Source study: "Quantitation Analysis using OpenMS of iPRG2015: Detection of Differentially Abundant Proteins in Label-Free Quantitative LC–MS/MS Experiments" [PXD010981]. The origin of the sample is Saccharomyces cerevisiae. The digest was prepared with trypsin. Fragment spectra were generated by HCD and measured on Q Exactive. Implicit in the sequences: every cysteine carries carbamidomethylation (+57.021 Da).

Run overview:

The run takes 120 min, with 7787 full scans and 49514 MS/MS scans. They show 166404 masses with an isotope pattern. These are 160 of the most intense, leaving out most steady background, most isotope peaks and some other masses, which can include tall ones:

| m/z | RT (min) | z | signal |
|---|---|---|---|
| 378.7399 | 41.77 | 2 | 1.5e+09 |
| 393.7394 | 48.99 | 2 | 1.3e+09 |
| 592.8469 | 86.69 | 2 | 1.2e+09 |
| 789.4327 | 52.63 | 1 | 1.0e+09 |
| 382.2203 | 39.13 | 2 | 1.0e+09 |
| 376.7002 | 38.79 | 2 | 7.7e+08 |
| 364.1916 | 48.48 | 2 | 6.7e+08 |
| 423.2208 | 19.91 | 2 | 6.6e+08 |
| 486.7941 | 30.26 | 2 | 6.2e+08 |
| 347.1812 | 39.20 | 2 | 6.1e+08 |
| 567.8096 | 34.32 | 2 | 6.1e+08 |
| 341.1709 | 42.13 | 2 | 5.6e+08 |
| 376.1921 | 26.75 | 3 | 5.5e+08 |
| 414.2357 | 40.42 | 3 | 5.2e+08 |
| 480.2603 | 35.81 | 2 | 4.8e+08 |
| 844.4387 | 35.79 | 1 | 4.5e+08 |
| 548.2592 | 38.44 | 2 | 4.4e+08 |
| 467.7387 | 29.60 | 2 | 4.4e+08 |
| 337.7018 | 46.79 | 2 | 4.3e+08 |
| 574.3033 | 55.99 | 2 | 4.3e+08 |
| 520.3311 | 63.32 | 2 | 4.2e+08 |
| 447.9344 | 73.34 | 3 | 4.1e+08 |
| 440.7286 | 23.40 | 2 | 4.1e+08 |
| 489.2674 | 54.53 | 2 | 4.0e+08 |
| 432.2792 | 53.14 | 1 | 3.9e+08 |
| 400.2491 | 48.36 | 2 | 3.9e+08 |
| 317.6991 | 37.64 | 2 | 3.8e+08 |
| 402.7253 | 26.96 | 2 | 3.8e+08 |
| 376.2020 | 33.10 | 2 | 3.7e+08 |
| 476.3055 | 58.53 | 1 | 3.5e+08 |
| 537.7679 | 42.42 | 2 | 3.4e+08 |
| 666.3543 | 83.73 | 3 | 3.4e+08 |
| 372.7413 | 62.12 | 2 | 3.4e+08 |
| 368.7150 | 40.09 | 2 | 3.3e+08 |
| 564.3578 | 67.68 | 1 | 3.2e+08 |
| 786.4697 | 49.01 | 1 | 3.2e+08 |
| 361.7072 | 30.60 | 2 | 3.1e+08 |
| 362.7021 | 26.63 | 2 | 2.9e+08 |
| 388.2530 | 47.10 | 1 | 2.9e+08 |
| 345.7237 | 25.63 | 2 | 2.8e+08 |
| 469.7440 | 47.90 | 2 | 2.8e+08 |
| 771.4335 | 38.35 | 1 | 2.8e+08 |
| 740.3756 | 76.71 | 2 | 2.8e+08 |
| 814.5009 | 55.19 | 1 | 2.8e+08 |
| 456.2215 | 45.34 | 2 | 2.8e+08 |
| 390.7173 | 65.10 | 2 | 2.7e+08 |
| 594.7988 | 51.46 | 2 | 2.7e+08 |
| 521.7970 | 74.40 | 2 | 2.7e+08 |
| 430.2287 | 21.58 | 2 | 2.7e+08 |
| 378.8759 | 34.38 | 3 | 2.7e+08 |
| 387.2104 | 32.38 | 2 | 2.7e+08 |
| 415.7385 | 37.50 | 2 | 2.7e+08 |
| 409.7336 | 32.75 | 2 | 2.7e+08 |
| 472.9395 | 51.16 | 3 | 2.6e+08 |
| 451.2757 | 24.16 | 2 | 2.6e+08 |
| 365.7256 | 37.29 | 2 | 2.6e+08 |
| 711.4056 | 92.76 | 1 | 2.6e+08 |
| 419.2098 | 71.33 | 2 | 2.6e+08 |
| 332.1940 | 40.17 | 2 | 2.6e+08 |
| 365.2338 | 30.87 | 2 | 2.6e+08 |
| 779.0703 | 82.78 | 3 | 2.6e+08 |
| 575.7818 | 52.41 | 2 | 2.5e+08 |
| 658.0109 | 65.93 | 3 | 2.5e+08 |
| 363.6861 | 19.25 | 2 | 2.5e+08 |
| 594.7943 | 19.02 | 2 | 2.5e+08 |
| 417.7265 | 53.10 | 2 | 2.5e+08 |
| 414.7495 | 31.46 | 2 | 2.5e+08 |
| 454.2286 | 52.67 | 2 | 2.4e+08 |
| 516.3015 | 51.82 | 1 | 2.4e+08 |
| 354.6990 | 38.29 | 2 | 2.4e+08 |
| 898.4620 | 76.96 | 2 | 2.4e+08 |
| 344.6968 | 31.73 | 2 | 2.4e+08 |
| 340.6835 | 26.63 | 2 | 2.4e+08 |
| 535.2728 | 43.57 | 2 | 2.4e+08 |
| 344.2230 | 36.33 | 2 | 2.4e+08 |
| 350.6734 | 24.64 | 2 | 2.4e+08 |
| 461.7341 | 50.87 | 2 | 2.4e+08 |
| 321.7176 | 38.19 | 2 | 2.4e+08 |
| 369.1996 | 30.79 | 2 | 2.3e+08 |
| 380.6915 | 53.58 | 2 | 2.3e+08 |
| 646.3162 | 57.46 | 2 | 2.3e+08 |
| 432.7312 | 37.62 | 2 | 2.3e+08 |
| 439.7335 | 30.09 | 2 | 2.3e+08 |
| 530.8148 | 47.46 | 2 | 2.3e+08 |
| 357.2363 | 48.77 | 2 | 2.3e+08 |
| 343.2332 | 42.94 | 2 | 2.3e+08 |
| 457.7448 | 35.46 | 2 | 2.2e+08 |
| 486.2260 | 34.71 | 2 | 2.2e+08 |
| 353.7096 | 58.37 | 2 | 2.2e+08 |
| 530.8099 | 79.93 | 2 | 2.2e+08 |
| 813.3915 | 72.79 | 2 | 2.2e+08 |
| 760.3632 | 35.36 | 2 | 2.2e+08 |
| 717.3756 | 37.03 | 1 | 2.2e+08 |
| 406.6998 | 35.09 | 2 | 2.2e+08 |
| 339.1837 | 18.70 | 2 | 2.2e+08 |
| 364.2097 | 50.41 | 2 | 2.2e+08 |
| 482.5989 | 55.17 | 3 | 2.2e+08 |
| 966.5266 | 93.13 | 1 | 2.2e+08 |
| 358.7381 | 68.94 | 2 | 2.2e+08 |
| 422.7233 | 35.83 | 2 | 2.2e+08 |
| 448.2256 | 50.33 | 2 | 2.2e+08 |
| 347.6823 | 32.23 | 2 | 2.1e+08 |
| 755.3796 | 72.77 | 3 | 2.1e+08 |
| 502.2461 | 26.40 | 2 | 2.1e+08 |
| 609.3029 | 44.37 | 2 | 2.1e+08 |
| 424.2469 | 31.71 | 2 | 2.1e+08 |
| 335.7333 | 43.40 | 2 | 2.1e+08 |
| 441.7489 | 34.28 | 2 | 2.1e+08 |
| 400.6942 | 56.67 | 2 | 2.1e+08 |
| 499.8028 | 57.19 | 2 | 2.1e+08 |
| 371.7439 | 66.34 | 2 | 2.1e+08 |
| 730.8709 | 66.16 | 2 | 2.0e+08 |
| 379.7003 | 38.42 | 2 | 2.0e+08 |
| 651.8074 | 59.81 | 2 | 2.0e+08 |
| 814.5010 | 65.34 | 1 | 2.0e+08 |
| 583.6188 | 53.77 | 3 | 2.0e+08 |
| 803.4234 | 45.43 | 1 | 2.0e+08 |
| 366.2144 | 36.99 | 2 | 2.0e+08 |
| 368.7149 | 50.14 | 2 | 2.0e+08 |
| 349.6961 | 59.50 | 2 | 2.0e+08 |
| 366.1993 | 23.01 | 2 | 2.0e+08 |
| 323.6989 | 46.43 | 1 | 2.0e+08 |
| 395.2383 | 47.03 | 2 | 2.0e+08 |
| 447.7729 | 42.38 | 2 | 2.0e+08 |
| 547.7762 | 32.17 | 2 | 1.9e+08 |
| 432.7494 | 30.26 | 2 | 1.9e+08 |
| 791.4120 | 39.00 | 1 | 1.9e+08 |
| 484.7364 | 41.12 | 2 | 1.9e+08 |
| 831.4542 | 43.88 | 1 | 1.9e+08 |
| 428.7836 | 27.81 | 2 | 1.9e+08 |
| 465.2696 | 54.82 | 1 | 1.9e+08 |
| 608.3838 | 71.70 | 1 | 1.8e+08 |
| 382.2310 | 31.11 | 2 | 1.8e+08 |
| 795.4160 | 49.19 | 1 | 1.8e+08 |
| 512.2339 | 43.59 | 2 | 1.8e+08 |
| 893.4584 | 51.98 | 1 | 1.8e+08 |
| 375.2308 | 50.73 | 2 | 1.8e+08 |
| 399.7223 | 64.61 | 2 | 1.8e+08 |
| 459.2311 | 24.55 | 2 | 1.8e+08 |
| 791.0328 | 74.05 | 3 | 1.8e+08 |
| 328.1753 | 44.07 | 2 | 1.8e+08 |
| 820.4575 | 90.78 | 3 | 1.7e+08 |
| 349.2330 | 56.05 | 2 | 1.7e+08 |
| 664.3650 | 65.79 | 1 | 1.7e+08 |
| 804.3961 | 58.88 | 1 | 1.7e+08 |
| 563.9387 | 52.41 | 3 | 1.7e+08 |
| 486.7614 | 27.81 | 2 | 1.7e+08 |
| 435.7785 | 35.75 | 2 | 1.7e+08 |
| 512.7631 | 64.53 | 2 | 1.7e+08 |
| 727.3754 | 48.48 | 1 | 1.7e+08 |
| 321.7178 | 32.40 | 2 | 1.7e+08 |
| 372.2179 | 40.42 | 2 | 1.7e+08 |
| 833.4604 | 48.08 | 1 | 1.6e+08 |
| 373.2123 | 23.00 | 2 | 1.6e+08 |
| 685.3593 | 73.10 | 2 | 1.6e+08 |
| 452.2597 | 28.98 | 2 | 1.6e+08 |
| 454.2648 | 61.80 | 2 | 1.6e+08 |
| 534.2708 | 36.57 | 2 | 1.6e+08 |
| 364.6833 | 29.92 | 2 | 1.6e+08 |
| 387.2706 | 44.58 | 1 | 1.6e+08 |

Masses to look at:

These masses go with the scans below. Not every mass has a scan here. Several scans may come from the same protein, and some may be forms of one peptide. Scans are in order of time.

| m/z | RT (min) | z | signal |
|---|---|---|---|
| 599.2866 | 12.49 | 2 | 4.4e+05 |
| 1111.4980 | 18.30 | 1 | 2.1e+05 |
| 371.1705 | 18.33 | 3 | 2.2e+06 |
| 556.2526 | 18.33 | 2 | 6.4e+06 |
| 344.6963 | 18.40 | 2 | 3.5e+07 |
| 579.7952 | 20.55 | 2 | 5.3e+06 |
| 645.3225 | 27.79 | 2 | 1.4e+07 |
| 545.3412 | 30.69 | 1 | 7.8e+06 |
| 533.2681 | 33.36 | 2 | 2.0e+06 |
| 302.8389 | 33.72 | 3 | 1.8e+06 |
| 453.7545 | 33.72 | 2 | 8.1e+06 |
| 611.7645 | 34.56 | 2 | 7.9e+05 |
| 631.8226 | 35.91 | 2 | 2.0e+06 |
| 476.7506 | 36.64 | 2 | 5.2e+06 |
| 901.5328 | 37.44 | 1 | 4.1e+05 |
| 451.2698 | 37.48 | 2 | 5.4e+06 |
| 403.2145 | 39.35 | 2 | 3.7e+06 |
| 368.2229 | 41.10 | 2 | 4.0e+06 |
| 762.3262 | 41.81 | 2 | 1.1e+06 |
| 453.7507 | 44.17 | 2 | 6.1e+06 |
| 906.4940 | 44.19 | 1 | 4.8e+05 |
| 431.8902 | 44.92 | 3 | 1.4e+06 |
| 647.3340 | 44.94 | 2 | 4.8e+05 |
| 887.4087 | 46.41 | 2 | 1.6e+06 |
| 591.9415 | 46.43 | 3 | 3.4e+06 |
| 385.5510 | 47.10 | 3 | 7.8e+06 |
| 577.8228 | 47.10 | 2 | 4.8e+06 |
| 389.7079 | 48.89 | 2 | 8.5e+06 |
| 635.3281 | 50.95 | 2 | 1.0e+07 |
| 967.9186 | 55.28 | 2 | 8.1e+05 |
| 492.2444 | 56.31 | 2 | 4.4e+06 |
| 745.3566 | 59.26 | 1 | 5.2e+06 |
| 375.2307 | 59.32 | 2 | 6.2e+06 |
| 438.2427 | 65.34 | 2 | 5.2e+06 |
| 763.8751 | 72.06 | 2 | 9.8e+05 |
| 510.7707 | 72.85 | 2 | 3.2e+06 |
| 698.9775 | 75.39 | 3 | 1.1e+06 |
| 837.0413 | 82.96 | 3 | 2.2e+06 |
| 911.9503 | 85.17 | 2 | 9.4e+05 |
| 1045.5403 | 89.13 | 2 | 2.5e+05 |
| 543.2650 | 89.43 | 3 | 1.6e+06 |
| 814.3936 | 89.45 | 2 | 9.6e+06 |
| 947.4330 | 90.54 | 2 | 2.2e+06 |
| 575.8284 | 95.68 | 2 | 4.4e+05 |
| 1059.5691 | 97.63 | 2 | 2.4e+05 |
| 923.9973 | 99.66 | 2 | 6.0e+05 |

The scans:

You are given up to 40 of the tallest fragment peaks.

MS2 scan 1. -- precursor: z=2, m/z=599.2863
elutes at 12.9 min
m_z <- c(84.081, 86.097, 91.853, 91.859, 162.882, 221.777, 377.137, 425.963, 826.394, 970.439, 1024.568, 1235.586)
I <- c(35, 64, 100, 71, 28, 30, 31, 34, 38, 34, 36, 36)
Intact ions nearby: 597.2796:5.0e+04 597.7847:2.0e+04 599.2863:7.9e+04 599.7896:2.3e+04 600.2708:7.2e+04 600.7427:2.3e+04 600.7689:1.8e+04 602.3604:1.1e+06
Interpreted peaks: immonium L/I at 86.097, y8 at 826.394, y10 at 970.439
Ranked matches:
* LNGSSSSSTTTR, probability 60%
Source protein: Cell division control protein 11 (CDC11, P32458), if the peptide is right

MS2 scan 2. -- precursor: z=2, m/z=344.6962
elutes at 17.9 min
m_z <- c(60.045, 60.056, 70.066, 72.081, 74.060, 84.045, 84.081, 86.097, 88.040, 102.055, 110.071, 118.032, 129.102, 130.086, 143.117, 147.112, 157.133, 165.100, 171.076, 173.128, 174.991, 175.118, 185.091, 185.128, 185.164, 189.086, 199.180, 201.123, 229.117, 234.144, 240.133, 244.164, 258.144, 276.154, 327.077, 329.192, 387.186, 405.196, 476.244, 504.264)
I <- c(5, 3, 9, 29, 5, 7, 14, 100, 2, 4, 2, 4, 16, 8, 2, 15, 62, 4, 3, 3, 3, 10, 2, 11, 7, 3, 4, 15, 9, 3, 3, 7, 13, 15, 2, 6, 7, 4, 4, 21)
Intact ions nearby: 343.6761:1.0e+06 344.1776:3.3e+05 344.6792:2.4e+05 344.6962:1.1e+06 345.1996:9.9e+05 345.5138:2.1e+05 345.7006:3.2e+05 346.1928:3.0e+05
Interpreted peaks: no assignments
Ranked matches: not identified

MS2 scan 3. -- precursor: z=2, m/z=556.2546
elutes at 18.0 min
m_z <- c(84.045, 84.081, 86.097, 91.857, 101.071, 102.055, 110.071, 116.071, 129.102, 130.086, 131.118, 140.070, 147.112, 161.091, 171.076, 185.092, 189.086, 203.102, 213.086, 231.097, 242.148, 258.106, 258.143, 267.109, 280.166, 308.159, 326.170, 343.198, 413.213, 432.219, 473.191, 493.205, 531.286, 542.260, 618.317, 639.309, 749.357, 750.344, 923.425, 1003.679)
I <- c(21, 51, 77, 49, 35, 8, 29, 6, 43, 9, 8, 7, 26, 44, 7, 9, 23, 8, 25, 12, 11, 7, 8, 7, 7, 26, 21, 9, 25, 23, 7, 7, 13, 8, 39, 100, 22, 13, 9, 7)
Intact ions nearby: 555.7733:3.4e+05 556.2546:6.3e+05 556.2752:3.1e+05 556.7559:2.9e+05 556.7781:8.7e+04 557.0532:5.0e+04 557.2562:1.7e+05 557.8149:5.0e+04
Interpreted peaks: immonium K-NH3 at 84.081, y1-H2O at 129.102, y1-NH3 at 130.086, y1 at 147.112, a2 at 161.091, b2-H2O at 171.076, b2 at 189.086, b3-H2O at 258.106, y4 at 432.219, y5 at 531.286, y6 at 618.317, y7 at 749.357, y9 at 923.425
Ranked matches:
* TSSSMSVGNNK, probability 99%
Source protein: Trehalose synthase complex regulatory subunit TPS3 (TPS3, P38426)

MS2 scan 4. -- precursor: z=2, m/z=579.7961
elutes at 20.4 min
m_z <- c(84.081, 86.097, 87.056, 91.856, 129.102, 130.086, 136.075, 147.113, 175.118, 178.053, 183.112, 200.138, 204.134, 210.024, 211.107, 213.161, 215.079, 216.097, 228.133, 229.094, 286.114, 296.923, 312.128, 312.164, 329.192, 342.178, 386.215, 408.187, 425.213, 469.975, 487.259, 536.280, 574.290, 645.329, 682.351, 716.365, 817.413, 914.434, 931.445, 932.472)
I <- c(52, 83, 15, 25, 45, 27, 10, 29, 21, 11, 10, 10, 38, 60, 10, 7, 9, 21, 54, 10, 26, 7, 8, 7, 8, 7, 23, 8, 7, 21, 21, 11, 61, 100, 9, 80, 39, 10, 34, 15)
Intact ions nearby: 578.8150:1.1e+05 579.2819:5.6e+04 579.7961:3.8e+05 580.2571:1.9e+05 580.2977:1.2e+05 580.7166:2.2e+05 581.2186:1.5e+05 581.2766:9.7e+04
Interpreted peaks: immonium L/I at 86.097, immonium N at 87.056, y1 at 175.118, a2 at 200.138, b2-NH3 at 211.107, internal NT at 216.097, b2 at 228.133, internal NN at 229.094, y3-NH3 at 312.164, y3 at 329.192, b3 at 342.178, y4 at 386.215, b4-H2O at 425.213, y5 at 487.259, y6 at 574.290, y7 at 645.329, y8 at 716.365, y9 at 817.413, y10-NH3 at 914.434
Ranked matches:
* LNNTAASTGPGR, probability 99%
Source protein: Prefoldin subunit 6 (YKE2, P52553)

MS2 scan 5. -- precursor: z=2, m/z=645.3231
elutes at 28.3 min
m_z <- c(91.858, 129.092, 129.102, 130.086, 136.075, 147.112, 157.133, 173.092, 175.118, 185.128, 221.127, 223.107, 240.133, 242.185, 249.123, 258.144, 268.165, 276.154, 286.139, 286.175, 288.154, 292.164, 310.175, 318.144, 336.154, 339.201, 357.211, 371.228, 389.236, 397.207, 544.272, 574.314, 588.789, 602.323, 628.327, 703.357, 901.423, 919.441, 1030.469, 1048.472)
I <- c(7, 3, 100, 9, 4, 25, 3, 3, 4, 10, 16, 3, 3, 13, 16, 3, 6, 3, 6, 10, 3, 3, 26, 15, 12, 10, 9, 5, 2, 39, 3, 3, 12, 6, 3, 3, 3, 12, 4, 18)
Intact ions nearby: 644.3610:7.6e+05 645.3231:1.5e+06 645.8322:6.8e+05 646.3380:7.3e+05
Interpreted peaks: no assignments
Ranked matches: no confident match

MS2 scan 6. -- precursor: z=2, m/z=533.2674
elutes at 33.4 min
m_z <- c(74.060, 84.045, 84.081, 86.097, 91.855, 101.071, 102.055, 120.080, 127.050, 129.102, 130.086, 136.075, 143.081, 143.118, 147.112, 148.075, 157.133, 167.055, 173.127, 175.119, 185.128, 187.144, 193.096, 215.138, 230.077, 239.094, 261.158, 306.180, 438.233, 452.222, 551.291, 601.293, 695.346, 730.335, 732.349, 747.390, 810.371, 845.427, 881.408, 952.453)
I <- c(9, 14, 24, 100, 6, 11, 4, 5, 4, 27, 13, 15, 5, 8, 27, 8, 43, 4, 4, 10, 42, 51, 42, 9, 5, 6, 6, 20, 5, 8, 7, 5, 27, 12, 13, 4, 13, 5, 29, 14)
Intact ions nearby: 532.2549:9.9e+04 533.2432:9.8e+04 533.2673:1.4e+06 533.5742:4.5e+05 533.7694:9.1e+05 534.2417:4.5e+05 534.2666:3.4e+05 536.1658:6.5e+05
Interpreted peaks: immonium L/I at 86.097, immonium Y at 136.075, internal AA at 143.081, a2 at 157.133, y1 at 175.119, b2 at 185.128, y3 at 452.222, y4 at 551.291, y6 at 695.346, y7 at 810.371, y8 at 881.408, y9 at 952.453
Ranked matches:
* IAADGSVYNR, probability 99%
Source protein: Hexokinase-2 (HXK2, P04807)

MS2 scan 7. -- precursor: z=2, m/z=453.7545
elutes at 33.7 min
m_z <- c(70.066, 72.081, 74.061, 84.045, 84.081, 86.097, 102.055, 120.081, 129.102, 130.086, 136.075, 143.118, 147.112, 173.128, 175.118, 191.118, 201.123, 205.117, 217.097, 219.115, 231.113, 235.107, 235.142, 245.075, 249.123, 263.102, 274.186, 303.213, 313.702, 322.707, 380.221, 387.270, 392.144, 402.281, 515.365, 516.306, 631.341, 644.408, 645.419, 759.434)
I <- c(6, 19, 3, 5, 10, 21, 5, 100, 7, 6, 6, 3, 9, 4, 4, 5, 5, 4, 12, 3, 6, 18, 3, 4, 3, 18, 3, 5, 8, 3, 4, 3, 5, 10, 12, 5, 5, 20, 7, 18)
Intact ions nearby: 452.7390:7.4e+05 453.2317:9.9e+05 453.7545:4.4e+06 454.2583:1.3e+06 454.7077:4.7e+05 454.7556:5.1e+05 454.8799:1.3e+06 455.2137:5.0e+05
Interpreted peaks: immonium V at 72.081, immonium E-H2O at 84.045, immonium K-NH3 at 84.081, immonium L/I at 86.097, immonium E at 102.055, immonium F at 120.081, y1-H2O at 129.102, y1-NH3 at 130.086, y1 at 147.112, a2 at 235.107, internal DE at 245.075, b2 at 263.102, y2 at 303.213, y5-H2O^2+ at 313.702, y5^2+ at 322.707, y6^2+ at 380.221, b3 at 392.144, y3 at 402.281, y4 at 515.365, y5 at 644.408, y6 at 759.434
Ranked matches:
* FDELVRK, probability 99%
Source protein: Coatomer subunit epsilon (SEC28, P40509)

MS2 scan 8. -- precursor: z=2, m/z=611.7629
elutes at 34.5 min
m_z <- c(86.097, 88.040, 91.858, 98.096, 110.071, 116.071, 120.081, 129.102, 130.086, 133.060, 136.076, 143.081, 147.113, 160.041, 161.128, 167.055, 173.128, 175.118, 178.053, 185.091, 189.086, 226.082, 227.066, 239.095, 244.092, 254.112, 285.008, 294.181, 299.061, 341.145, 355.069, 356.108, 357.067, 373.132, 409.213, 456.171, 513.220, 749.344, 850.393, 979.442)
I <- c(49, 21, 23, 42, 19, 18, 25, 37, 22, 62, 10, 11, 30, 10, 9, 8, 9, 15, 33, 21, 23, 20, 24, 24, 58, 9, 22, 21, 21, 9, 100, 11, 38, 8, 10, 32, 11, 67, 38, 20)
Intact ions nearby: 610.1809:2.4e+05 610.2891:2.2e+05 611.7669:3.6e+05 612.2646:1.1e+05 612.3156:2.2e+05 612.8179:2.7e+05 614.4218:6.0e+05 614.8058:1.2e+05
Interpreted peaks: a1 at 88.040, immonium F at 120.081, y1-H2O at 129.102, y1-NH3 at 130.086, y1 at 147.113, b2-H2O at 226.082, b2-NH3 at 227.066, b2 at 244.092, y2 at 294.181, internal PNE at 341.145, b3-NH3 at 356.108, b3 at 373.132, b4-H2O at 456.171, y6 at 749.344, y7 at 850.393, y8 at 979.442
Ranked matches:
* DQETPNEDFK, probability 99%
Source protein: GRIP domain-containing protein RUD3 (RUD3, Q12234)

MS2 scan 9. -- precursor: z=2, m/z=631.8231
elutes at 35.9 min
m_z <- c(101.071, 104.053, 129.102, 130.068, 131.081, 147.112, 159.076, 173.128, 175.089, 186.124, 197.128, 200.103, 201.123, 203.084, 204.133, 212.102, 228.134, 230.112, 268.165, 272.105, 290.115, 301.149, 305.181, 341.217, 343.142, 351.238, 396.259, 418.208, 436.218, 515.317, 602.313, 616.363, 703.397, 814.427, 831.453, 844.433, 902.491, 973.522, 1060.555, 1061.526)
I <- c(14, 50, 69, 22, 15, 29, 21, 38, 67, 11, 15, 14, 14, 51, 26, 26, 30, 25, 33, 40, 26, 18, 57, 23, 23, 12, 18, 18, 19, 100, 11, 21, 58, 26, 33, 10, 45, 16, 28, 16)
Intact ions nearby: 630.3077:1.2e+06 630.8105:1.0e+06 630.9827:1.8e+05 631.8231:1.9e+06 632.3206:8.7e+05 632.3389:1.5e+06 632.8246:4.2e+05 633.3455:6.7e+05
Interpreted peaks: immonium Q at 101.071, immonium M at 104.053, y1-H2O at 129.102, internal AS-CO at 131.081, y1 at 147.112, internal AS at 159.076, a2 at 175.089, y2-H2O at 186.124, internal AQ at 200.103, b2 at 203.084, y2 at 204.133, internal ASA-H2O at 212.102, internal ASA at 230.112, b3-H2O at 272.105, b3 at 290.115, internal ASAA at 301.149, y3 at 305.181, b4-H2O at 343.142, y5 at 515.317, y6 at 616.363, y7 at 703.397, y8-NH3 at 814.427, y8 at 831.453, y9 at 902.491, y10 at 973.522, y11 at 1060.555
Ranked matches:
* MASAAQSTPITGK, probability 99%
Source protein: ATP synthase subunit beta, mitochondrial (ATP2, P00830)

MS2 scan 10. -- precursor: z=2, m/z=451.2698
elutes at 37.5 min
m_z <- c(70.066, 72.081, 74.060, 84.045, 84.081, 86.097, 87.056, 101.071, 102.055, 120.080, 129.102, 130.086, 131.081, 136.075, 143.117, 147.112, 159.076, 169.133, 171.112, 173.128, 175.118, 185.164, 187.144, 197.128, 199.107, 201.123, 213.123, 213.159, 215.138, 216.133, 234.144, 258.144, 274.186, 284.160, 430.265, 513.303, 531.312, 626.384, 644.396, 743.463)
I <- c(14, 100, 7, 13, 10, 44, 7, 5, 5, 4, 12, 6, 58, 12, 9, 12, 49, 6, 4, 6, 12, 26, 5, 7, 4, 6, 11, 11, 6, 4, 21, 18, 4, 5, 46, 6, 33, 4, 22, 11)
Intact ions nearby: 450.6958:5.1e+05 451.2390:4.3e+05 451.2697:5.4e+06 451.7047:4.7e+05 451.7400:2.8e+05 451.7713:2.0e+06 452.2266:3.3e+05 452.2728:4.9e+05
Interpreted peaks: immonium P at 70.066, immonium V at 72.081, immonium T at 74.060, immonium K-NH3 at 84.081, immonium L/I at 86.097, y1-H2O at 129.102, y1-NH3 at 130.086, a2 at 131.081, internal AV-CO at 143.117, y1 at 147.112, b2 at 159.076, internal PV-CO at 169.133, internal AV at 171.112, internal VI-CO at 185.164, internal IT-CO at 187.144, internal PV at 197.128, internal TP at 199.107, internal VI at 213.159, internal IT at 215.138, y2-H2O at 216.133, y2 at 234.144, b3 at 258.144, internal PVS at 284.160, y4 at 430.265, y5-H2O at 513.303, y5 at 531.312, y6-H2O at 626.384, y6 at 644.396, y7 at 743.463
Ranked matches:
* SAVITPVSK, probability 99%
Source protein: Trehalose synthase complex regulatory subunit TPS3 (TPS3, P38426)

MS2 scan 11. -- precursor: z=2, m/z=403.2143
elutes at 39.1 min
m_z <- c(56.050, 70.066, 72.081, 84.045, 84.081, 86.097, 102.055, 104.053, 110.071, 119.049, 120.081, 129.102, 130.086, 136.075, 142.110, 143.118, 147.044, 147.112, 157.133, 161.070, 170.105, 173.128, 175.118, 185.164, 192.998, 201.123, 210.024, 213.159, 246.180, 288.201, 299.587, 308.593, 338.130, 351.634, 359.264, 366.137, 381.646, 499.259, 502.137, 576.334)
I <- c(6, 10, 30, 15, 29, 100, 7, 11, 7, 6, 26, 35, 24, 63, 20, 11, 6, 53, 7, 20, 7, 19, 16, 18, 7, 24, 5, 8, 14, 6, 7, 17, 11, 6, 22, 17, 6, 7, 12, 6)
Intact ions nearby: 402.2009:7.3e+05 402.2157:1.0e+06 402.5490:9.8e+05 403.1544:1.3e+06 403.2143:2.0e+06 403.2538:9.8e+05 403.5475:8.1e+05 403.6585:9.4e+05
Interpreted peaks: no assignments
Ranked matches: no reliable match

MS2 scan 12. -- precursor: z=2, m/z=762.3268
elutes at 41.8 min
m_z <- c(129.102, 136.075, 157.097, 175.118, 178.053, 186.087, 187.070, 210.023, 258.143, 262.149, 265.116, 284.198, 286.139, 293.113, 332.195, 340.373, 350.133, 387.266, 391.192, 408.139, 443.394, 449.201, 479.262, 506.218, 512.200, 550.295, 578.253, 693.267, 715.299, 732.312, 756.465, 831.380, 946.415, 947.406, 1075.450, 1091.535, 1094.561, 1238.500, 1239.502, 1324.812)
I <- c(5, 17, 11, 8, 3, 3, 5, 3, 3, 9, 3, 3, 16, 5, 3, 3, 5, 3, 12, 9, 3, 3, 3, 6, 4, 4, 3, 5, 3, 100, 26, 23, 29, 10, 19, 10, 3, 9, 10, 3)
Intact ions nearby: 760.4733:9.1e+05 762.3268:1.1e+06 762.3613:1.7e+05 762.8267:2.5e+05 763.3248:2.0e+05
Interpreted peaks: a2 at 129.102, immonium Y at 136.075, b2 at 157.097, y1 at 175.118, internal GE at 187.070, a3 at 258.143, y2 at 262.149, internal EY-CO at 265.116, b3 at 286.139, internal EY at 293.113, internal GEY at 350.133, y3 at 391.192, internal YED at 408.139, b4 at 449.201, y4 at 506.218, b6 at 693.267, y6 at 732.312, y7 at 831.380, y8 at 946.415, y9 at 1075.450
Ranked matches:
* VGEYEDVPEDESR, probability 99%
Source protein: Putative tyrosine-protein phosphatase OCA1 (OCA1, P50946)

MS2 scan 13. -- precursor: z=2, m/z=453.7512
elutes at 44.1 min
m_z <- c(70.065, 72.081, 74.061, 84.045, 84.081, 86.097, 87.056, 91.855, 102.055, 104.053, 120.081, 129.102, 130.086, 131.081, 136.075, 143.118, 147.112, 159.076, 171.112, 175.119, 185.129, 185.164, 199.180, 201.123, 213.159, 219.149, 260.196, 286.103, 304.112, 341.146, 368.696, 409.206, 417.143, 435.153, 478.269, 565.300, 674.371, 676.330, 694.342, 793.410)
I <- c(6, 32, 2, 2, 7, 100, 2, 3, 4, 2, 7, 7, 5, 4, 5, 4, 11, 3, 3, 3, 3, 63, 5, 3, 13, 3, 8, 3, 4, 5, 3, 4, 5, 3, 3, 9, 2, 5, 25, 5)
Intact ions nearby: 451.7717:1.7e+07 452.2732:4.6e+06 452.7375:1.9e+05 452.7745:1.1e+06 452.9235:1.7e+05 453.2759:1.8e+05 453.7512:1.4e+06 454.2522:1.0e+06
Interpreted peaks: immonium V at 72.081, immonium E-H2O at 84.045, immonium K-NH3 at 84.081, immonium L/I at 86.097, immonium E at 102.055, immonium M at 104.053, y1-H2O at 129.102, y1-NH3 at 130.086, y1 at 147.112, a2 at 185.164, b2 at 213.159, y2 at 260.196, internal ESS-H2O at 286.103, internal ESS at 304.112, internal ESSM at 435.153, y4 at 478.269, y5 at 565.300, y6-H2O at 676.330, y6 at 694.342, y7 at 793.410
Ranked matches:
* LVESSMIK, probability 99%
Source protein: Trehalose synthase complex regulatory subunit TPS3 (TPS3, P38426)

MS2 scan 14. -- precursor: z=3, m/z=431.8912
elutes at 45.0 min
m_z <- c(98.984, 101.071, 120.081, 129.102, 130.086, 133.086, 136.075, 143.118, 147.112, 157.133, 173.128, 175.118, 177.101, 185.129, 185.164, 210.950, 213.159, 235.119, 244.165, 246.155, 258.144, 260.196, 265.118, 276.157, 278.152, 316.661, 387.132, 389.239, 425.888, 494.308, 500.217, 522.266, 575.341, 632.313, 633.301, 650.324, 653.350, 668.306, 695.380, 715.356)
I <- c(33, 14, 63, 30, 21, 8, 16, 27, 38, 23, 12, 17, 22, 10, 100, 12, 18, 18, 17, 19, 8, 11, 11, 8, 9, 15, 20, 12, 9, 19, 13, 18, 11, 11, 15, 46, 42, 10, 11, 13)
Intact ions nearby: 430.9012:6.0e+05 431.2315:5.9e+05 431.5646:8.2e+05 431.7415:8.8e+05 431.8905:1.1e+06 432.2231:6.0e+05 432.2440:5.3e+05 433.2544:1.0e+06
Interpreted peaks: y1-H2O at 129.102, y1-NH3 at 130.086, y1 at 147.112, y2 at 260.196, b3 at 387.132, p-H2O^3+ at 425.888, y4 at 494.308, b4 at 500.217, b6-H2O at 668.306, y6 at 695.380
Ranked matches:
* CPELVSNPHLK, probability 99%
Source protein: E4 ubiquitin-protein ligase UFD2 (UFD2, P54860)

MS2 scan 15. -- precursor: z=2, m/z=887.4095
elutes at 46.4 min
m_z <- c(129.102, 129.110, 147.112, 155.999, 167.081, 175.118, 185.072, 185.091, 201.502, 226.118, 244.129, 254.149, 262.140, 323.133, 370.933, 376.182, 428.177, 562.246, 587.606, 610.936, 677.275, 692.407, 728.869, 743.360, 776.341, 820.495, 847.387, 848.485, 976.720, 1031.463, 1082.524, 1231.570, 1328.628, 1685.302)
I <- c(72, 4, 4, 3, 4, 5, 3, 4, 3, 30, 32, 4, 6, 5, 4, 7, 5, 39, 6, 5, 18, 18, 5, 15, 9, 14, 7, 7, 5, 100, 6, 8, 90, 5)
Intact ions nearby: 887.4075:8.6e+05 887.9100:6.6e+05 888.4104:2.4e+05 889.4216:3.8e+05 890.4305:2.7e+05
Interpreted peaks: y1-H2O at 129.102, y1 at 147.112, internal PS-H2O at 167.081, internal PS at 185.091, y2-H2O at 244.129, y2 at 262.140, y3 at 376.182, b4-H2O at 428.177, y5 at 562.246, y6 at 677.275, y14^2+ at 728.869, b7 at 743.360, y7 at 776.341, y8 at 847.387, y10 at 1031.463, y12 at 1231.570, y13 at 1328.628
Ranked matches:
* DSDKPSLPSAVDGENDK, probability 99%
Source protein: Nucleoporin NUP2 (NUP2, P32499)

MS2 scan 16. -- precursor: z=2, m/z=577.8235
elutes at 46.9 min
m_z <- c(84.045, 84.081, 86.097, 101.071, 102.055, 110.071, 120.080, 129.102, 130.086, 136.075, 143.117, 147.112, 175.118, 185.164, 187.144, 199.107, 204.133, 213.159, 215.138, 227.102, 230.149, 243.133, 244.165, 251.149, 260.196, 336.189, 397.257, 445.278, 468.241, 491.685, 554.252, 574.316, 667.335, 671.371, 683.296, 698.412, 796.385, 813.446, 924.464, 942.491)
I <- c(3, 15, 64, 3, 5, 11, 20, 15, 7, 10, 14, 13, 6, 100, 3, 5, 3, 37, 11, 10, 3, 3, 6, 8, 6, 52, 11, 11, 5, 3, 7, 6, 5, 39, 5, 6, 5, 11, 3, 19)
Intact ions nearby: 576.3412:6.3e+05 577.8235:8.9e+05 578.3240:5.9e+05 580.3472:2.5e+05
Interpreted peaks: immonium E-H2O at 84.045, immonium K-NH3 at 84.081, immonium L/I at 86.097, immonium E at 102.055, immonium H at 110.071, y1-H2O at 129.102, y1-NH3 at 130.086, y1 at 147.112, a2 at 185.164, internal TI-CO at 187.144, b2 at 213.159, internal TI at 215.138, internal LE at 243.133, internal IH at 251.149, y2 at 260.196, y3 at 397.257, y6 at 698.412, y7 at 813.446, y8 at 942.491
Ranked matches:
* VLEDSTIHIK, probability 99%
Source protein: Squalene epoxidase ERG1 (ERG1, P32476)

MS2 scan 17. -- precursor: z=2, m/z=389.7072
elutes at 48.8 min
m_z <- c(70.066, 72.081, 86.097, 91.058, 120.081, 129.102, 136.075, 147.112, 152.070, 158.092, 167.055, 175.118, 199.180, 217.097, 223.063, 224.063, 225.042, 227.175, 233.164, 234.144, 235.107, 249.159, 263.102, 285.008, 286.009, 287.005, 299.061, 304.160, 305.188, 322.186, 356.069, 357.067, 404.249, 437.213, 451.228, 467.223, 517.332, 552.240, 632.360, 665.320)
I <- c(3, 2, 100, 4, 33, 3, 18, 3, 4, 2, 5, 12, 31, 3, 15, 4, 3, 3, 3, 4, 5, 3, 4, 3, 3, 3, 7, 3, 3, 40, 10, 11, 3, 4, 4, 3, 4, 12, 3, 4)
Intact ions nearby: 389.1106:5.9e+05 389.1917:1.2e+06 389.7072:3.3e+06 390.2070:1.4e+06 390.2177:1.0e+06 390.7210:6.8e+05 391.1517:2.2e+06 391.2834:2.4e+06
Interpreted peaks: no assignments
Ranked matches: unassigned

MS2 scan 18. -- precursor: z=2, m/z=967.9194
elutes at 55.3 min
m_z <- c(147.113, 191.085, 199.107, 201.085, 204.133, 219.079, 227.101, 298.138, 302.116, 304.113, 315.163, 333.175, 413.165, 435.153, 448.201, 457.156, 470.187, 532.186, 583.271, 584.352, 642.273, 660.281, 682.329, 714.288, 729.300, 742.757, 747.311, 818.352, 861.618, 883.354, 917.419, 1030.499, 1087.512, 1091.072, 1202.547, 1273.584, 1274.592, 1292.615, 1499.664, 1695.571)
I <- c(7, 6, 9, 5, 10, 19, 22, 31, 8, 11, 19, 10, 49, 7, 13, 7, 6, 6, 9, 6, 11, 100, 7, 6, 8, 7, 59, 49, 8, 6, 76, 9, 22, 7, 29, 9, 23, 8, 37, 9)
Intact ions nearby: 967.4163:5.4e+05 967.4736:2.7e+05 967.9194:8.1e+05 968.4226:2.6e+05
Interpreted peaks: y1 at 147.113, a2 at 191.085, internal PE-CO at 199.107, internal EA at 201.085, y2 at 204.133, b2 at 219.079, internal PE at 227.101, internal PEA at 298.138, b3-H2O at 302.116, internal STD at 304.113, y3-H2O at 315.163, y3 at 333.175, internal DPEA at 413.165, b4 at 435.153, y4 at 448.201, internal PDDE at 457.156, internal PEADG at 470.187, internal PEADGI at 583.271, y6-H2O at 642.273, y6 at 660.281, y7-H2O at 729.300, y7 at 747.311, y8 at 818.352, y9 at 917.419, y10 at 1030.499, y11 at 1087.512, y12 at 1202.547, y13 at 1273.584, y13 13C at 1274.592
Ranked matches:
* MSTDPEADGIVASPDDEGK at M+1, probability 99%
Source protein: GRIP domain-containing protein RUD3 (RUD3, Q12234)

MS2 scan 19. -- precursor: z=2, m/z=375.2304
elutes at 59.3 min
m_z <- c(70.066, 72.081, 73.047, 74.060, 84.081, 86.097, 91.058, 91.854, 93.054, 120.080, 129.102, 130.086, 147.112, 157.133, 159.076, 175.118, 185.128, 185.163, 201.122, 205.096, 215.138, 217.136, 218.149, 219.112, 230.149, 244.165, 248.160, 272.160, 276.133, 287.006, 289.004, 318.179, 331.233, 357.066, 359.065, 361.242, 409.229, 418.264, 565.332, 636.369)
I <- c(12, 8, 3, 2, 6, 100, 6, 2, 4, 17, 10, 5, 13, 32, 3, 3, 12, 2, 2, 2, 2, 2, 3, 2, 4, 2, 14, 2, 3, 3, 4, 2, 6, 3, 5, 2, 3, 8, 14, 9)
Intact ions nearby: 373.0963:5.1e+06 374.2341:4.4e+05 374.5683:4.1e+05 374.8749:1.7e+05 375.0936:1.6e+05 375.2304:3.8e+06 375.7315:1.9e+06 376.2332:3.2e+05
Interpreted peaks: immonium T at 74.060, immonium K-NH3 at 84.081, immonium L/I at 86.097, immonium F at 120.080, y1-H2O at 129.102, y1-NH3 at 130.086, y1 at 147.112, a2 at 157.133, b2 at 185.128, y4-NH3^2+ at 201.122, internal FG at 205.096, internal LT at 215.138, internal AF at 219.112, y2-H2O at 230.149, y2 at 248.160, internal GLT at 272.160, internal AFG at 276.133, internal FGL at 318.179, y3 at 361.242, y4 at 418.264, y5 at 565.332, y6 at 636.369
Ranked matches:
* LAFGLTK, probability 99%
Source protein: Transcription initiation factor TFIID subunit 14 (TAF14, P35189)

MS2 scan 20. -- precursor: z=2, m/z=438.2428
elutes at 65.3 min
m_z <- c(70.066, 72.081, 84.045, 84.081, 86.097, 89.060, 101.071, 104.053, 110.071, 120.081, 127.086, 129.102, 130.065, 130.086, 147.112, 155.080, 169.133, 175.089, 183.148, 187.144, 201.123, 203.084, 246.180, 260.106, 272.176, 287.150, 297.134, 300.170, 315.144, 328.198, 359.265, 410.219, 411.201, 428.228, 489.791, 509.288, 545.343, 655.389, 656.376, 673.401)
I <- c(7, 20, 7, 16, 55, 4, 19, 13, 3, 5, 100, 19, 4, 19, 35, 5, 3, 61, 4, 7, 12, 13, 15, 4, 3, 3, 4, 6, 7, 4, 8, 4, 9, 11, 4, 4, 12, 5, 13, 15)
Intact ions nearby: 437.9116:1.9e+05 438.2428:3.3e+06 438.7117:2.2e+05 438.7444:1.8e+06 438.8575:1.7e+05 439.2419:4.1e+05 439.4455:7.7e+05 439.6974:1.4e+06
Interpreted peaks: immonium V at 72.081, immonium Q-NH3 at 84.045, immonium K-NH3 at 84.081, immonium L/I at 86.097, immonium Q at 101.071, immonium M at 104.053, y1-H2O at 129.102, y1-NH3 at 130.086, y1 at 147.112, a2 at 175.089, b2 at 203.084, y2 at 246.180, internal MQ at 260.106, internal WL-CO at 272.176, internal QW-CO at 287.150, internal WL at 300.170, internal QW at 315.144, y3 at 359.265, internal QWL at 428.228, y4 at 545.343, y5-NH3 at 656.376, y5 at 673.401
Ranked matches:
* AMQWLVK, probability 99%
Source protein: Metacaspase-1 (MCA1, Q08601)

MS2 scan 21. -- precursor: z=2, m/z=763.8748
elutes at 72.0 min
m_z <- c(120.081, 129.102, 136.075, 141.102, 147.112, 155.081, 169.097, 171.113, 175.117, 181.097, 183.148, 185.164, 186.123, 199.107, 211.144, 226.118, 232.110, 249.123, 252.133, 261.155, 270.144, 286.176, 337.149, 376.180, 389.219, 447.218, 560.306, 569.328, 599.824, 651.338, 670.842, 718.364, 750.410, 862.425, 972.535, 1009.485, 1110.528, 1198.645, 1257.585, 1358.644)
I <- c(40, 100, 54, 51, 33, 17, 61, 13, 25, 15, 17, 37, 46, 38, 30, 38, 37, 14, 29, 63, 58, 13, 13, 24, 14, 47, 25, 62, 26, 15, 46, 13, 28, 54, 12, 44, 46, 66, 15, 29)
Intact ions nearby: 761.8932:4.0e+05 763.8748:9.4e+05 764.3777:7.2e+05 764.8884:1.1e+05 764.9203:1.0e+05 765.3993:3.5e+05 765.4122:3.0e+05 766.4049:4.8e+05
Interpreted peaks: immonium F at 120.081, y1-H2O at 129.102, a2 at 141.102, y1 at 147.112, b2 at 169.097, internal PT-CO at 171.113, internal PT-H2O at 181.097, internal PT at 199.107, internal TF at 249.123, b3-H2O at 252.133, y2 at 261.155, b3 at 270.144, y3 at 376.180, y4 at 447.218, y5 at 560.306, y7 at 718.364, y9 at 862.425, y10 at 1009.485, y11 at 1110.528, y13 at 1358.644
Ranked matches:
* APTFTFGSSALADNK, probability 99%
Source protein: Nucleoporin NUP2 (NUP2, P32499)

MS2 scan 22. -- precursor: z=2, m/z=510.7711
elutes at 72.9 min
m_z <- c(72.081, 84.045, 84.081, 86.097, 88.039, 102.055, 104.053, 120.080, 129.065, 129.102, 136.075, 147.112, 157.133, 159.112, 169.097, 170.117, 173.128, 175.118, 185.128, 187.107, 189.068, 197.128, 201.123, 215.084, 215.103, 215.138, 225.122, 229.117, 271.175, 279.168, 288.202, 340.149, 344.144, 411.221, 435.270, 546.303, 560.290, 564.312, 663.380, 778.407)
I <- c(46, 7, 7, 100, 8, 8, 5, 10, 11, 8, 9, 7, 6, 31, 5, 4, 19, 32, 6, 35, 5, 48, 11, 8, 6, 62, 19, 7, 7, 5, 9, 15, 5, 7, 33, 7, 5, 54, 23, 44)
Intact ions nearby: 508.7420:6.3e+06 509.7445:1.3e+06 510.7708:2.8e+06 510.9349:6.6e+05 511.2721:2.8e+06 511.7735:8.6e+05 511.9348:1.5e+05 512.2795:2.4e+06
Interpreted peaks: immonium V at 72.081, immonium E-H2O at 84.045, immonium L/I at 86.097, immonium D at 88.039, a1 at 102.055, immonium F at 120.080, y1 at 175.118, internal DV-CO at 187.107, internal ID-CO at 201.123, internal DV at 215.103, a2 at 215.138, b2-H2O at 225.122, internal ID at 229.117, y2-NH3 at 271.175, y2 at 288.202, b3-H2O at 340.149, internal DVE at 344.144, y3 at 435.270, y4-H2O at 546.303, y4 at 564.312, y5 at 663.380, y6 at 778.407
Ranked matches:
* EIDVEFIR, probability 99%
Source protein: Cell division control protein 11 (CDC11, P32458)

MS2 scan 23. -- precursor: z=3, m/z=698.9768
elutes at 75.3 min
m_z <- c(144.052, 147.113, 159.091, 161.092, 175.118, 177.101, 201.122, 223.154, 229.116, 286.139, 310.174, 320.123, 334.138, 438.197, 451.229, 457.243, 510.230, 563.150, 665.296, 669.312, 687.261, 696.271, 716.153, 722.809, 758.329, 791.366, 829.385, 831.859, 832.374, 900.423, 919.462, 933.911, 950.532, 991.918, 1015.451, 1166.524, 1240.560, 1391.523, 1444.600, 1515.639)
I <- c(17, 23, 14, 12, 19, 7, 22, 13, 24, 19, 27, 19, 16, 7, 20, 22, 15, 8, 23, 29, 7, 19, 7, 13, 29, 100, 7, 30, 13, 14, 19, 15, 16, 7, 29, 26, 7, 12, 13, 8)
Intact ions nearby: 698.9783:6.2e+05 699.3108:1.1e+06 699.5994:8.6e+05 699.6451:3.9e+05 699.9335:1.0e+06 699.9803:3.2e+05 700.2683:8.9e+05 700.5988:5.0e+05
Interpreted peaks: y1 at 175.118, a2 at 201.122, b2 at 229.116, b3 at 286.139, internal DGF at 320.123, internal FAD at 334.138, y3 at 451.229, y10^2+ at 665.296, y11^2+ at 722.809, y12^2+ at 758.329, y6 at 791.366, y13^2+ at 831.859, y7 at 919.462, y15^2+ at 933.911, y9 at 1166.524, y11 at 1444.600, y12 at 1515.639
Ranked matches:
* IDGFFADYSCKPQDFER, probability 99%
Source protein: E4 ubiquitin-protein ligase UFD2 (UFD2, P54860)

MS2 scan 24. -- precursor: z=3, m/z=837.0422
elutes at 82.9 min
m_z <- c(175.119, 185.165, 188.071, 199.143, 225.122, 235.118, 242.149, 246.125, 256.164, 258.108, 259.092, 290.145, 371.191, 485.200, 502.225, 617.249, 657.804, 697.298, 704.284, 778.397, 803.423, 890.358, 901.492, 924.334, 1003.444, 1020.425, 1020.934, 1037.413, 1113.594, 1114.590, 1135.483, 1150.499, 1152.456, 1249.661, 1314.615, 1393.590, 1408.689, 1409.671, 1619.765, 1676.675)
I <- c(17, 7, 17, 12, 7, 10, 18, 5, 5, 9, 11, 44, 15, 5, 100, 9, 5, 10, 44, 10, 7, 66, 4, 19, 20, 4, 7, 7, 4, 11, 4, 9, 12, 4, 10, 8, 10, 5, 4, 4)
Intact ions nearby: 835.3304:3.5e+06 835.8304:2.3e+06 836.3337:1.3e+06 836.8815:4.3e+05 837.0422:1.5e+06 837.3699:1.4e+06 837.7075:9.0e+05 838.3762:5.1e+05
Interpreted peaks: y1 at 175.119, b2-NH3 at 225.122, internal PH at 235.118, b2 at 242.149, internal QE at 258.108, y2 at 290.145, b3 at 371.191, y4-NH3 at 485.200, y4 at 502.225, y5 at 617.249, b12^2+ at 697.298, y6 at 704.284, y7 at 890.358, y8 at 1003.444, y17^2+ at 1020.425, y17^2+ 13C at 1020.934, b12 at 1393.590, b14 at 1619.765, y14 at 1676.675
Ranked matches:
* IQEVPHEGPMCDLLWSDPDDR, probability 99%
Source protein: Serine/threonine-protein phosphatase PP2A-2 catalytic subunit (PPH22, P23595) (or a close relative)

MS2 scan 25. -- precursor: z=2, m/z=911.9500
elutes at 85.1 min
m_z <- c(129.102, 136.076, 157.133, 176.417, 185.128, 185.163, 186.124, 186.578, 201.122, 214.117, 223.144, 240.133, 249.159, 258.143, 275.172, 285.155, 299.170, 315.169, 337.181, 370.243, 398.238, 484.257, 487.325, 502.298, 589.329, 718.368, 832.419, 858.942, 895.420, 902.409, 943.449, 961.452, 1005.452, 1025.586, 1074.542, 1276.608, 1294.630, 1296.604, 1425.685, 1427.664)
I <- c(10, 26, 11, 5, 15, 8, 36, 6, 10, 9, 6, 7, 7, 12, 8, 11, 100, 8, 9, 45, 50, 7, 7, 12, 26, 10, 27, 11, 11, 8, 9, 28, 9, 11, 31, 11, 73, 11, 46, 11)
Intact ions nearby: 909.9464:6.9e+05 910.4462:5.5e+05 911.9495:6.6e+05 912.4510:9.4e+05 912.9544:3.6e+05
Interpreted peaks: y1-H2O at 129.102, immonium Y at 136.076, a2 at 157.133, b2 at 185.128, internal NV-CO at 186.124, internal NV at 214.117, y2-NH3 at 258.143, y2 at 275.172, internal ANV at 285.155, b3 at 299.170, y3-H2O at 370.243, b4 at 398.238, y4 at 502.298, y5 at 589.329, y6 at 718.368, y7 at 832.419, y8-H2O at 943.449, y8 at 961.452, y9 at 1074.542, y11-H2O at 1276.608, y11 at 1294.630, y12 at 1425.685
Ranked matches:
* LANVMGYLENESNLQK, probability 99%
Source protein: Dynamin-like GTPase MGM1, mitochondrial (MGM1, P32266)

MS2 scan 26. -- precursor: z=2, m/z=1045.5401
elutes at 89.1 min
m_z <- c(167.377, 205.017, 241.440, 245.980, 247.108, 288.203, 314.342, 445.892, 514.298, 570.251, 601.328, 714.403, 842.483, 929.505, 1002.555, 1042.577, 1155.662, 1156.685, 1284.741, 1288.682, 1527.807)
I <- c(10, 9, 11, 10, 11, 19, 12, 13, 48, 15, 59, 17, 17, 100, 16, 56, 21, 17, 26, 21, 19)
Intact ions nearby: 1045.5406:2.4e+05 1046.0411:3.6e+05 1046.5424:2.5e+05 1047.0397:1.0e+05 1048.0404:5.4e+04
Interpreted peaks: b2-H2O at 247.108, y2 at 288.203, y4 at 514.298, internal PTDQQ at 570.251, y5 at 601.328, y6 at 714.403, y7 at 842.483, y8 at 929.505, y9 at 1042.577, y10 at 1155.662
Ranked matches:
* YTTPTDQQLISQLSPELR, probability 90%
Source protein: Assembly factor CBP4 (CBP4, P37267)

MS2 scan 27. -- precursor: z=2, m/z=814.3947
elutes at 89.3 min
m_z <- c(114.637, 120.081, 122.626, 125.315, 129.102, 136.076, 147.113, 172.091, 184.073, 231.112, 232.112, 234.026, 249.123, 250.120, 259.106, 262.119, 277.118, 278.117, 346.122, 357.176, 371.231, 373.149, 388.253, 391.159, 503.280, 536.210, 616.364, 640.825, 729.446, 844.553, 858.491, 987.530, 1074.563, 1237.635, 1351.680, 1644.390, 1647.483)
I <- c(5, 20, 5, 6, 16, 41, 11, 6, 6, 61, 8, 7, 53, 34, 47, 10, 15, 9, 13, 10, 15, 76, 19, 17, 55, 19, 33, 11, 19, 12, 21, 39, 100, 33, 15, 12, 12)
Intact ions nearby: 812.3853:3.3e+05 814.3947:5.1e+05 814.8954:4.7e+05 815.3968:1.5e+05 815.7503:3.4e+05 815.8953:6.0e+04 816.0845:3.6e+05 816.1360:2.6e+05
Interpreted peaks: immonium F at 120.081, y1-H2O at 129.102, immonium Y at 136.076, y1 at 147.113, a2 at 249.123, b2-H2O at 259.106, internal FN at 262.119, b2 at 277.118, internal SEE at 346.122, internal IDQ at 357.176, y3-NH3 at 371.231, b3-H2O at 373.149, y3 at 388.253, b3 at 391.159, y4 at 503.280, b4-H2O at 536.210, y5 at 616.364, y6 at 729.446, y7 at 858.491, y8 at 987.530, y9 at 1074.563, y10 at 1237.635, y11 at 1351.680
Ranked matches:
* EFNYSEELIDQLK, probability 99%
Source protein: V-type proton ATPase subunit C (VMA5, P31412)

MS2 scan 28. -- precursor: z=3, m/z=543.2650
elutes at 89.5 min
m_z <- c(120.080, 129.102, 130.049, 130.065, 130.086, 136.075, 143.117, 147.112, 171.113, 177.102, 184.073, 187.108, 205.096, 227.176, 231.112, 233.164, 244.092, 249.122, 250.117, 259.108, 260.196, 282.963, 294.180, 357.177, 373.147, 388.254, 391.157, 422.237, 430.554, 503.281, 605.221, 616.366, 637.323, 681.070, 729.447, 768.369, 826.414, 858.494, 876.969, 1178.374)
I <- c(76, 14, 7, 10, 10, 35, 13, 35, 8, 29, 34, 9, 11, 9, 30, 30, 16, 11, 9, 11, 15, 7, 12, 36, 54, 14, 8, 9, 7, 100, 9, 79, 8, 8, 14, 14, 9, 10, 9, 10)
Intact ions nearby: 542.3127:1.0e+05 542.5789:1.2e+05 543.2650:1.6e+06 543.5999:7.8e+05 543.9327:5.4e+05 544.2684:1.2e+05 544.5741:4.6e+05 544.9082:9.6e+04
The same neutral mass as scan 27, in a different charge state and at about the same time. Recurring here: that scan's b3, y1, y3, y4, y5, y6 and y7.
Interpreted peaks: immonium F at 120.080, y1-H2O at 129.102, y1-NH3 at 130.086, immonium Y at 136.075, y1 at 147.112, internal LI at 227.176, internal DQ at 244.092, a2 at 249.122, b2-H2O at 259.108, y2 at 260.196, internal IDQ at 357.177, b3-H2O at 373.147, y3 at 388.254, b3 at 391.157, y4 at 503.281, y5 at 616.366, y6 at 729.447, y7 at 858.494
Ranked matches:
* EFNYSEELIDQLK, probability 99%
Source protein: V-type proton ATPase subunit C (VMA5, P31412)

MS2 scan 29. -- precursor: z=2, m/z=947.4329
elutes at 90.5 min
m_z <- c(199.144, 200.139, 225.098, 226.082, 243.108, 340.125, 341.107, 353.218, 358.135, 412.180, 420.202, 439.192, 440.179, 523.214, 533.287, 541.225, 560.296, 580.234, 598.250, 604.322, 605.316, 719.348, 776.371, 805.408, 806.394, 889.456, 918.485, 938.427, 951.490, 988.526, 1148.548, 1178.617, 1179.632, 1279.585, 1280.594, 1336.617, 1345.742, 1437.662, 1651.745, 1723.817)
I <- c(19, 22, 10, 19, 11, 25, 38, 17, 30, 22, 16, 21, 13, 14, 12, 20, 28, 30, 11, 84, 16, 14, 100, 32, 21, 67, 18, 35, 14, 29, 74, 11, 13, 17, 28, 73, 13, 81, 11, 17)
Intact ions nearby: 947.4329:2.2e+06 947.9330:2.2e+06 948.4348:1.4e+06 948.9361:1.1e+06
Interpreted peaks: b2-H2O at 225.098, b2-NH3 at 226.082, b2 at 243.108, b3-H2O at 340.125, b3-NH3 at 341.107, b3 at 358.135, y3 at 420.202, b4-H2O at 439.192, b4-NH3 at 440.179, y4 at 533.287, b5-NH3 at 541.225, b6-NH3 at 598.250, y5 at 604.322, y6 at 719.348, y7 at 776.371, y8 at 889.456, p-H2O^2+ at 938.427, y9 at 988.526, y10 at 1148.548, y11 at 1279.585, y12 at 1336.617, y13 at 1437.662, y15 at 1651.745
Ranked matches:
* QNDVTGMCVIGDALNMR, probability 99%
Source protein: Squalene epoxidase ERG1 (ERG1, P32476)

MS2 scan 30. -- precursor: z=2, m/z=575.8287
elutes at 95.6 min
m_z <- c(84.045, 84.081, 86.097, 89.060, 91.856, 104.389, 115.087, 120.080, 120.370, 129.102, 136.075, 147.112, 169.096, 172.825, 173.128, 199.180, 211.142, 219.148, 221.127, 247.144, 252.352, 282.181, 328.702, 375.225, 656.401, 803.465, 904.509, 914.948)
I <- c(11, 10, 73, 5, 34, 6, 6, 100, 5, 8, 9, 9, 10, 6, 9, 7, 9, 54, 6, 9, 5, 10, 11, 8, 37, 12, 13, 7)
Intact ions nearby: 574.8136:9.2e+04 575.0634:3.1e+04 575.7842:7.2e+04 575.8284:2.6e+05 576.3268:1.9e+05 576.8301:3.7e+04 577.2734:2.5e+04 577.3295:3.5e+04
Interpreted peaks: immonium K-NH3 at 84.081, immonium L/I at 86.097, immonium F at 120.080, y1-H2O at 129.102, y1 at 147.112, internal PA at 169.096, a2 at 219.148, b2 at 247.144, internal PAL at 282.181, y6^2+ at 328.702, y3 at 375.225, y6 at 656.401, y7 at 803.465, y8 at 904.509
Ranked matches:
* VFTFPALLDK, probability 99%
Source protein: Sterol uptake control protein 2 (UPC2, Q12151)

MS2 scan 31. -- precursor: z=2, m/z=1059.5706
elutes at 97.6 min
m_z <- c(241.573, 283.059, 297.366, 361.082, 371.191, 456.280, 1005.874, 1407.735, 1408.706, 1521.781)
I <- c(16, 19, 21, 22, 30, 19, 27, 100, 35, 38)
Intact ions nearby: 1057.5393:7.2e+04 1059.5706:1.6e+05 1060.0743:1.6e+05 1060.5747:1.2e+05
Interpreted peaks: b4 at 371.191, y12 at 1407.735, y13 at 1521.781
Ranked matches:
* EGAILINPWDINHVAQSIK, probability 60%
Source protein: Trehalose synthase complex regulatory subunit TPS3 (TPS3, P38426), if the peptide is right

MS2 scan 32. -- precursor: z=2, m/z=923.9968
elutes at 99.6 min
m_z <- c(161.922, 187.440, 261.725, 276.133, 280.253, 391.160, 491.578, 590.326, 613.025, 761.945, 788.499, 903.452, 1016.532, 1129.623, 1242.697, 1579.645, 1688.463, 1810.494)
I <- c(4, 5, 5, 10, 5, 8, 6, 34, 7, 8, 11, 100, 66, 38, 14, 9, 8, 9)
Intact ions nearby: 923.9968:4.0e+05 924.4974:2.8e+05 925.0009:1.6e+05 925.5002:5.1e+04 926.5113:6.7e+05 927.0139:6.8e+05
Interpreted peaks: b2 at 276.133, b3 at 391.160, y6 at 590.326, y9 at 903.452, y10 at 1016.532, y11 at 1129.623, y12 at 1242.697
Ranked matches:
* FQDTLLLLPTDGGLTSR, probability 90%
Source protein: RNases MRP/P 32.9 kDa subunit (POP4, P38336)

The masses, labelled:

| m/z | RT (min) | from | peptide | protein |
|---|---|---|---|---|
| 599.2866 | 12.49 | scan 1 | LNGSSSSSTTTR (uncertain) | CDC11, if the peptide is right |
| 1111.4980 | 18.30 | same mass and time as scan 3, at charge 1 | TSSSMSVGNNK | TPS3 |
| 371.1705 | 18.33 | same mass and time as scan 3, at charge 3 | TSSSMSVGNNK | TPS3 |
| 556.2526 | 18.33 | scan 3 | TSSSMSVGNNK | TPS3 |
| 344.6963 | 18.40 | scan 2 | not assigned | - |
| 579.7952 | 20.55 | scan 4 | LNNTAASTGPGR | YKE2 |
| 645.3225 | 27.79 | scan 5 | not assigned | - |
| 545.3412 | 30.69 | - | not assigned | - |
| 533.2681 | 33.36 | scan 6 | IAADGSVYNR | HXK2 |
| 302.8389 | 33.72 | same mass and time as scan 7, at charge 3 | FDELVRK | SEC28 |
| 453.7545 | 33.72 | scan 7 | FDELVRK | SEC28 |
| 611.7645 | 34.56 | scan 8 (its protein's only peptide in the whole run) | DQETPNEDFK | RUD3 (rests on one peptide) |
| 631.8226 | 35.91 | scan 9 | MASAAQSTPITGK | ATP2 |
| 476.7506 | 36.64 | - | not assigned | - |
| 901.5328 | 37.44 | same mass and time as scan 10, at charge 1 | SAVITPVSK | TPS3 |
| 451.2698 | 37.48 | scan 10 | SAVITPVSK | TPS3 |
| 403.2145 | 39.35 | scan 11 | not assigned | - |
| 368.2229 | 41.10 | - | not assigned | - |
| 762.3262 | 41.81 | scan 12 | VGEYEDVPEDESR | OCA1 |
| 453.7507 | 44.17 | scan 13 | LVESSMIK | TPS3 |
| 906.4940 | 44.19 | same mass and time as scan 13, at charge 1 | LVESSMIK | TPS3 |
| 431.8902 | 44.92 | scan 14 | CPELVSNPHLK | UFD2 |
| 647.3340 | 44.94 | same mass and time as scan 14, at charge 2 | CPELVSNPHLK | UFD2 |
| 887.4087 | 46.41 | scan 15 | DSDKPSLPSAVDGENDK | NUP2 |
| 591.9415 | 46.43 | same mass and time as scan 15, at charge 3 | DSDKPSLPSAVDGENDK | NUP2 |
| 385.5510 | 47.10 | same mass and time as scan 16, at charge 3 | VLEDSTIHIK | ERG1 |
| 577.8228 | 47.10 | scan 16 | VLEDSTIHIK | ERG1 |
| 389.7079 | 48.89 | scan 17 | not assigned | - |
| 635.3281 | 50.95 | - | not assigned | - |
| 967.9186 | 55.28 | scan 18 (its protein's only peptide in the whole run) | MSTDPEADGIVASPDDEGK at M+1 | RUD3 (rests on one peptide) |
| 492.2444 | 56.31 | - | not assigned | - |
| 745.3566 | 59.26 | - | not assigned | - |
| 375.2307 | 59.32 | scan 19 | LAFGLTK | TAF14 |
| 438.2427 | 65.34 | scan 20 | AMQWLVK | MCA1 |
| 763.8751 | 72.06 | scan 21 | APTFTFGSSALADNK | NUP2 |
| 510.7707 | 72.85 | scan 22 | EIDVEFIR | CDC11 |
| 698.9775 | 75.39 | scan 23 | IDGFFADYSCKPQDFER | UFD2 |
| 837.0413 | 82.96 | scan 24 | IQEVPHEGPMCDLLWSDPDDR | PPH22 (or a close relative) |
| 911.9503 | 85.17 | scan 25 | LANVMGYLENESNLQK | MGM1 |
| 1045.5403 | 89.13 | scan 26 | YTTPTDQQLISQLSPELR | CBP4 |
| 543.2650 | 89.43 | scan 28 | EFNYSEELIDQLK | VMA5 |
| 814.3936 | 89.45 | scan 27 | EFNYSEELIDQLK | VMA5 |
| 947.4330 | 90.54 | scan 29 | QNDVTGMCVIGDALNMR | ERG1 |
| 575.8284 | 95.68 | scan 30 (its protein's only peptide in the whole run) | VFTFPALLDK | UPC2 (rests on one peptide) |
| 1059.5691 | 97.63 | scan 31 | EGAILINPWDINHVAQSIK (uncertain) | TPS3, if the peptide is right |
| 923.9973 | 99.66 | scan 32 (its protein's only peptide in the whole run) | FQDTLLLLPTDGGLTSR | POP4 (rests on one peptide) |

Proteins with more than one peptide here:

- Scans 3, 10 and 13: 3 peptides of Trehalose synthase complex regulatory subunit TPS3 (TPS3, P38426). These scans cover residues 28-35, 195-203 and 972-982 of its 1054 residues. Scan 31 may belong here too.
- Scans 8 and 18: 2 peptides of GRIP domain-containing protein RUD3 (RUD3, Q12234). These scans cover residues 43-61 and 112-121 of its 484 residues.
- Scans 14 and 23: 2 peptides of E4 ubiquitin-protein ligase UFD2 (UFD2, P54860). These scans cover residues 197-213 and 568-578 of its 961 residues.
- Scans 15 and 21: 2 peptides of Nucleoporin NUP2 (NUP2, P32499). These scans cover residues 450-466 and 490-504 of its 720 residues.
- Scans 16 and 29: 2 peptides of Squalene epoxidase ERG1 (ERG1, P32476). These scans cover residues 126-135 and 324-340 of its 496 residues.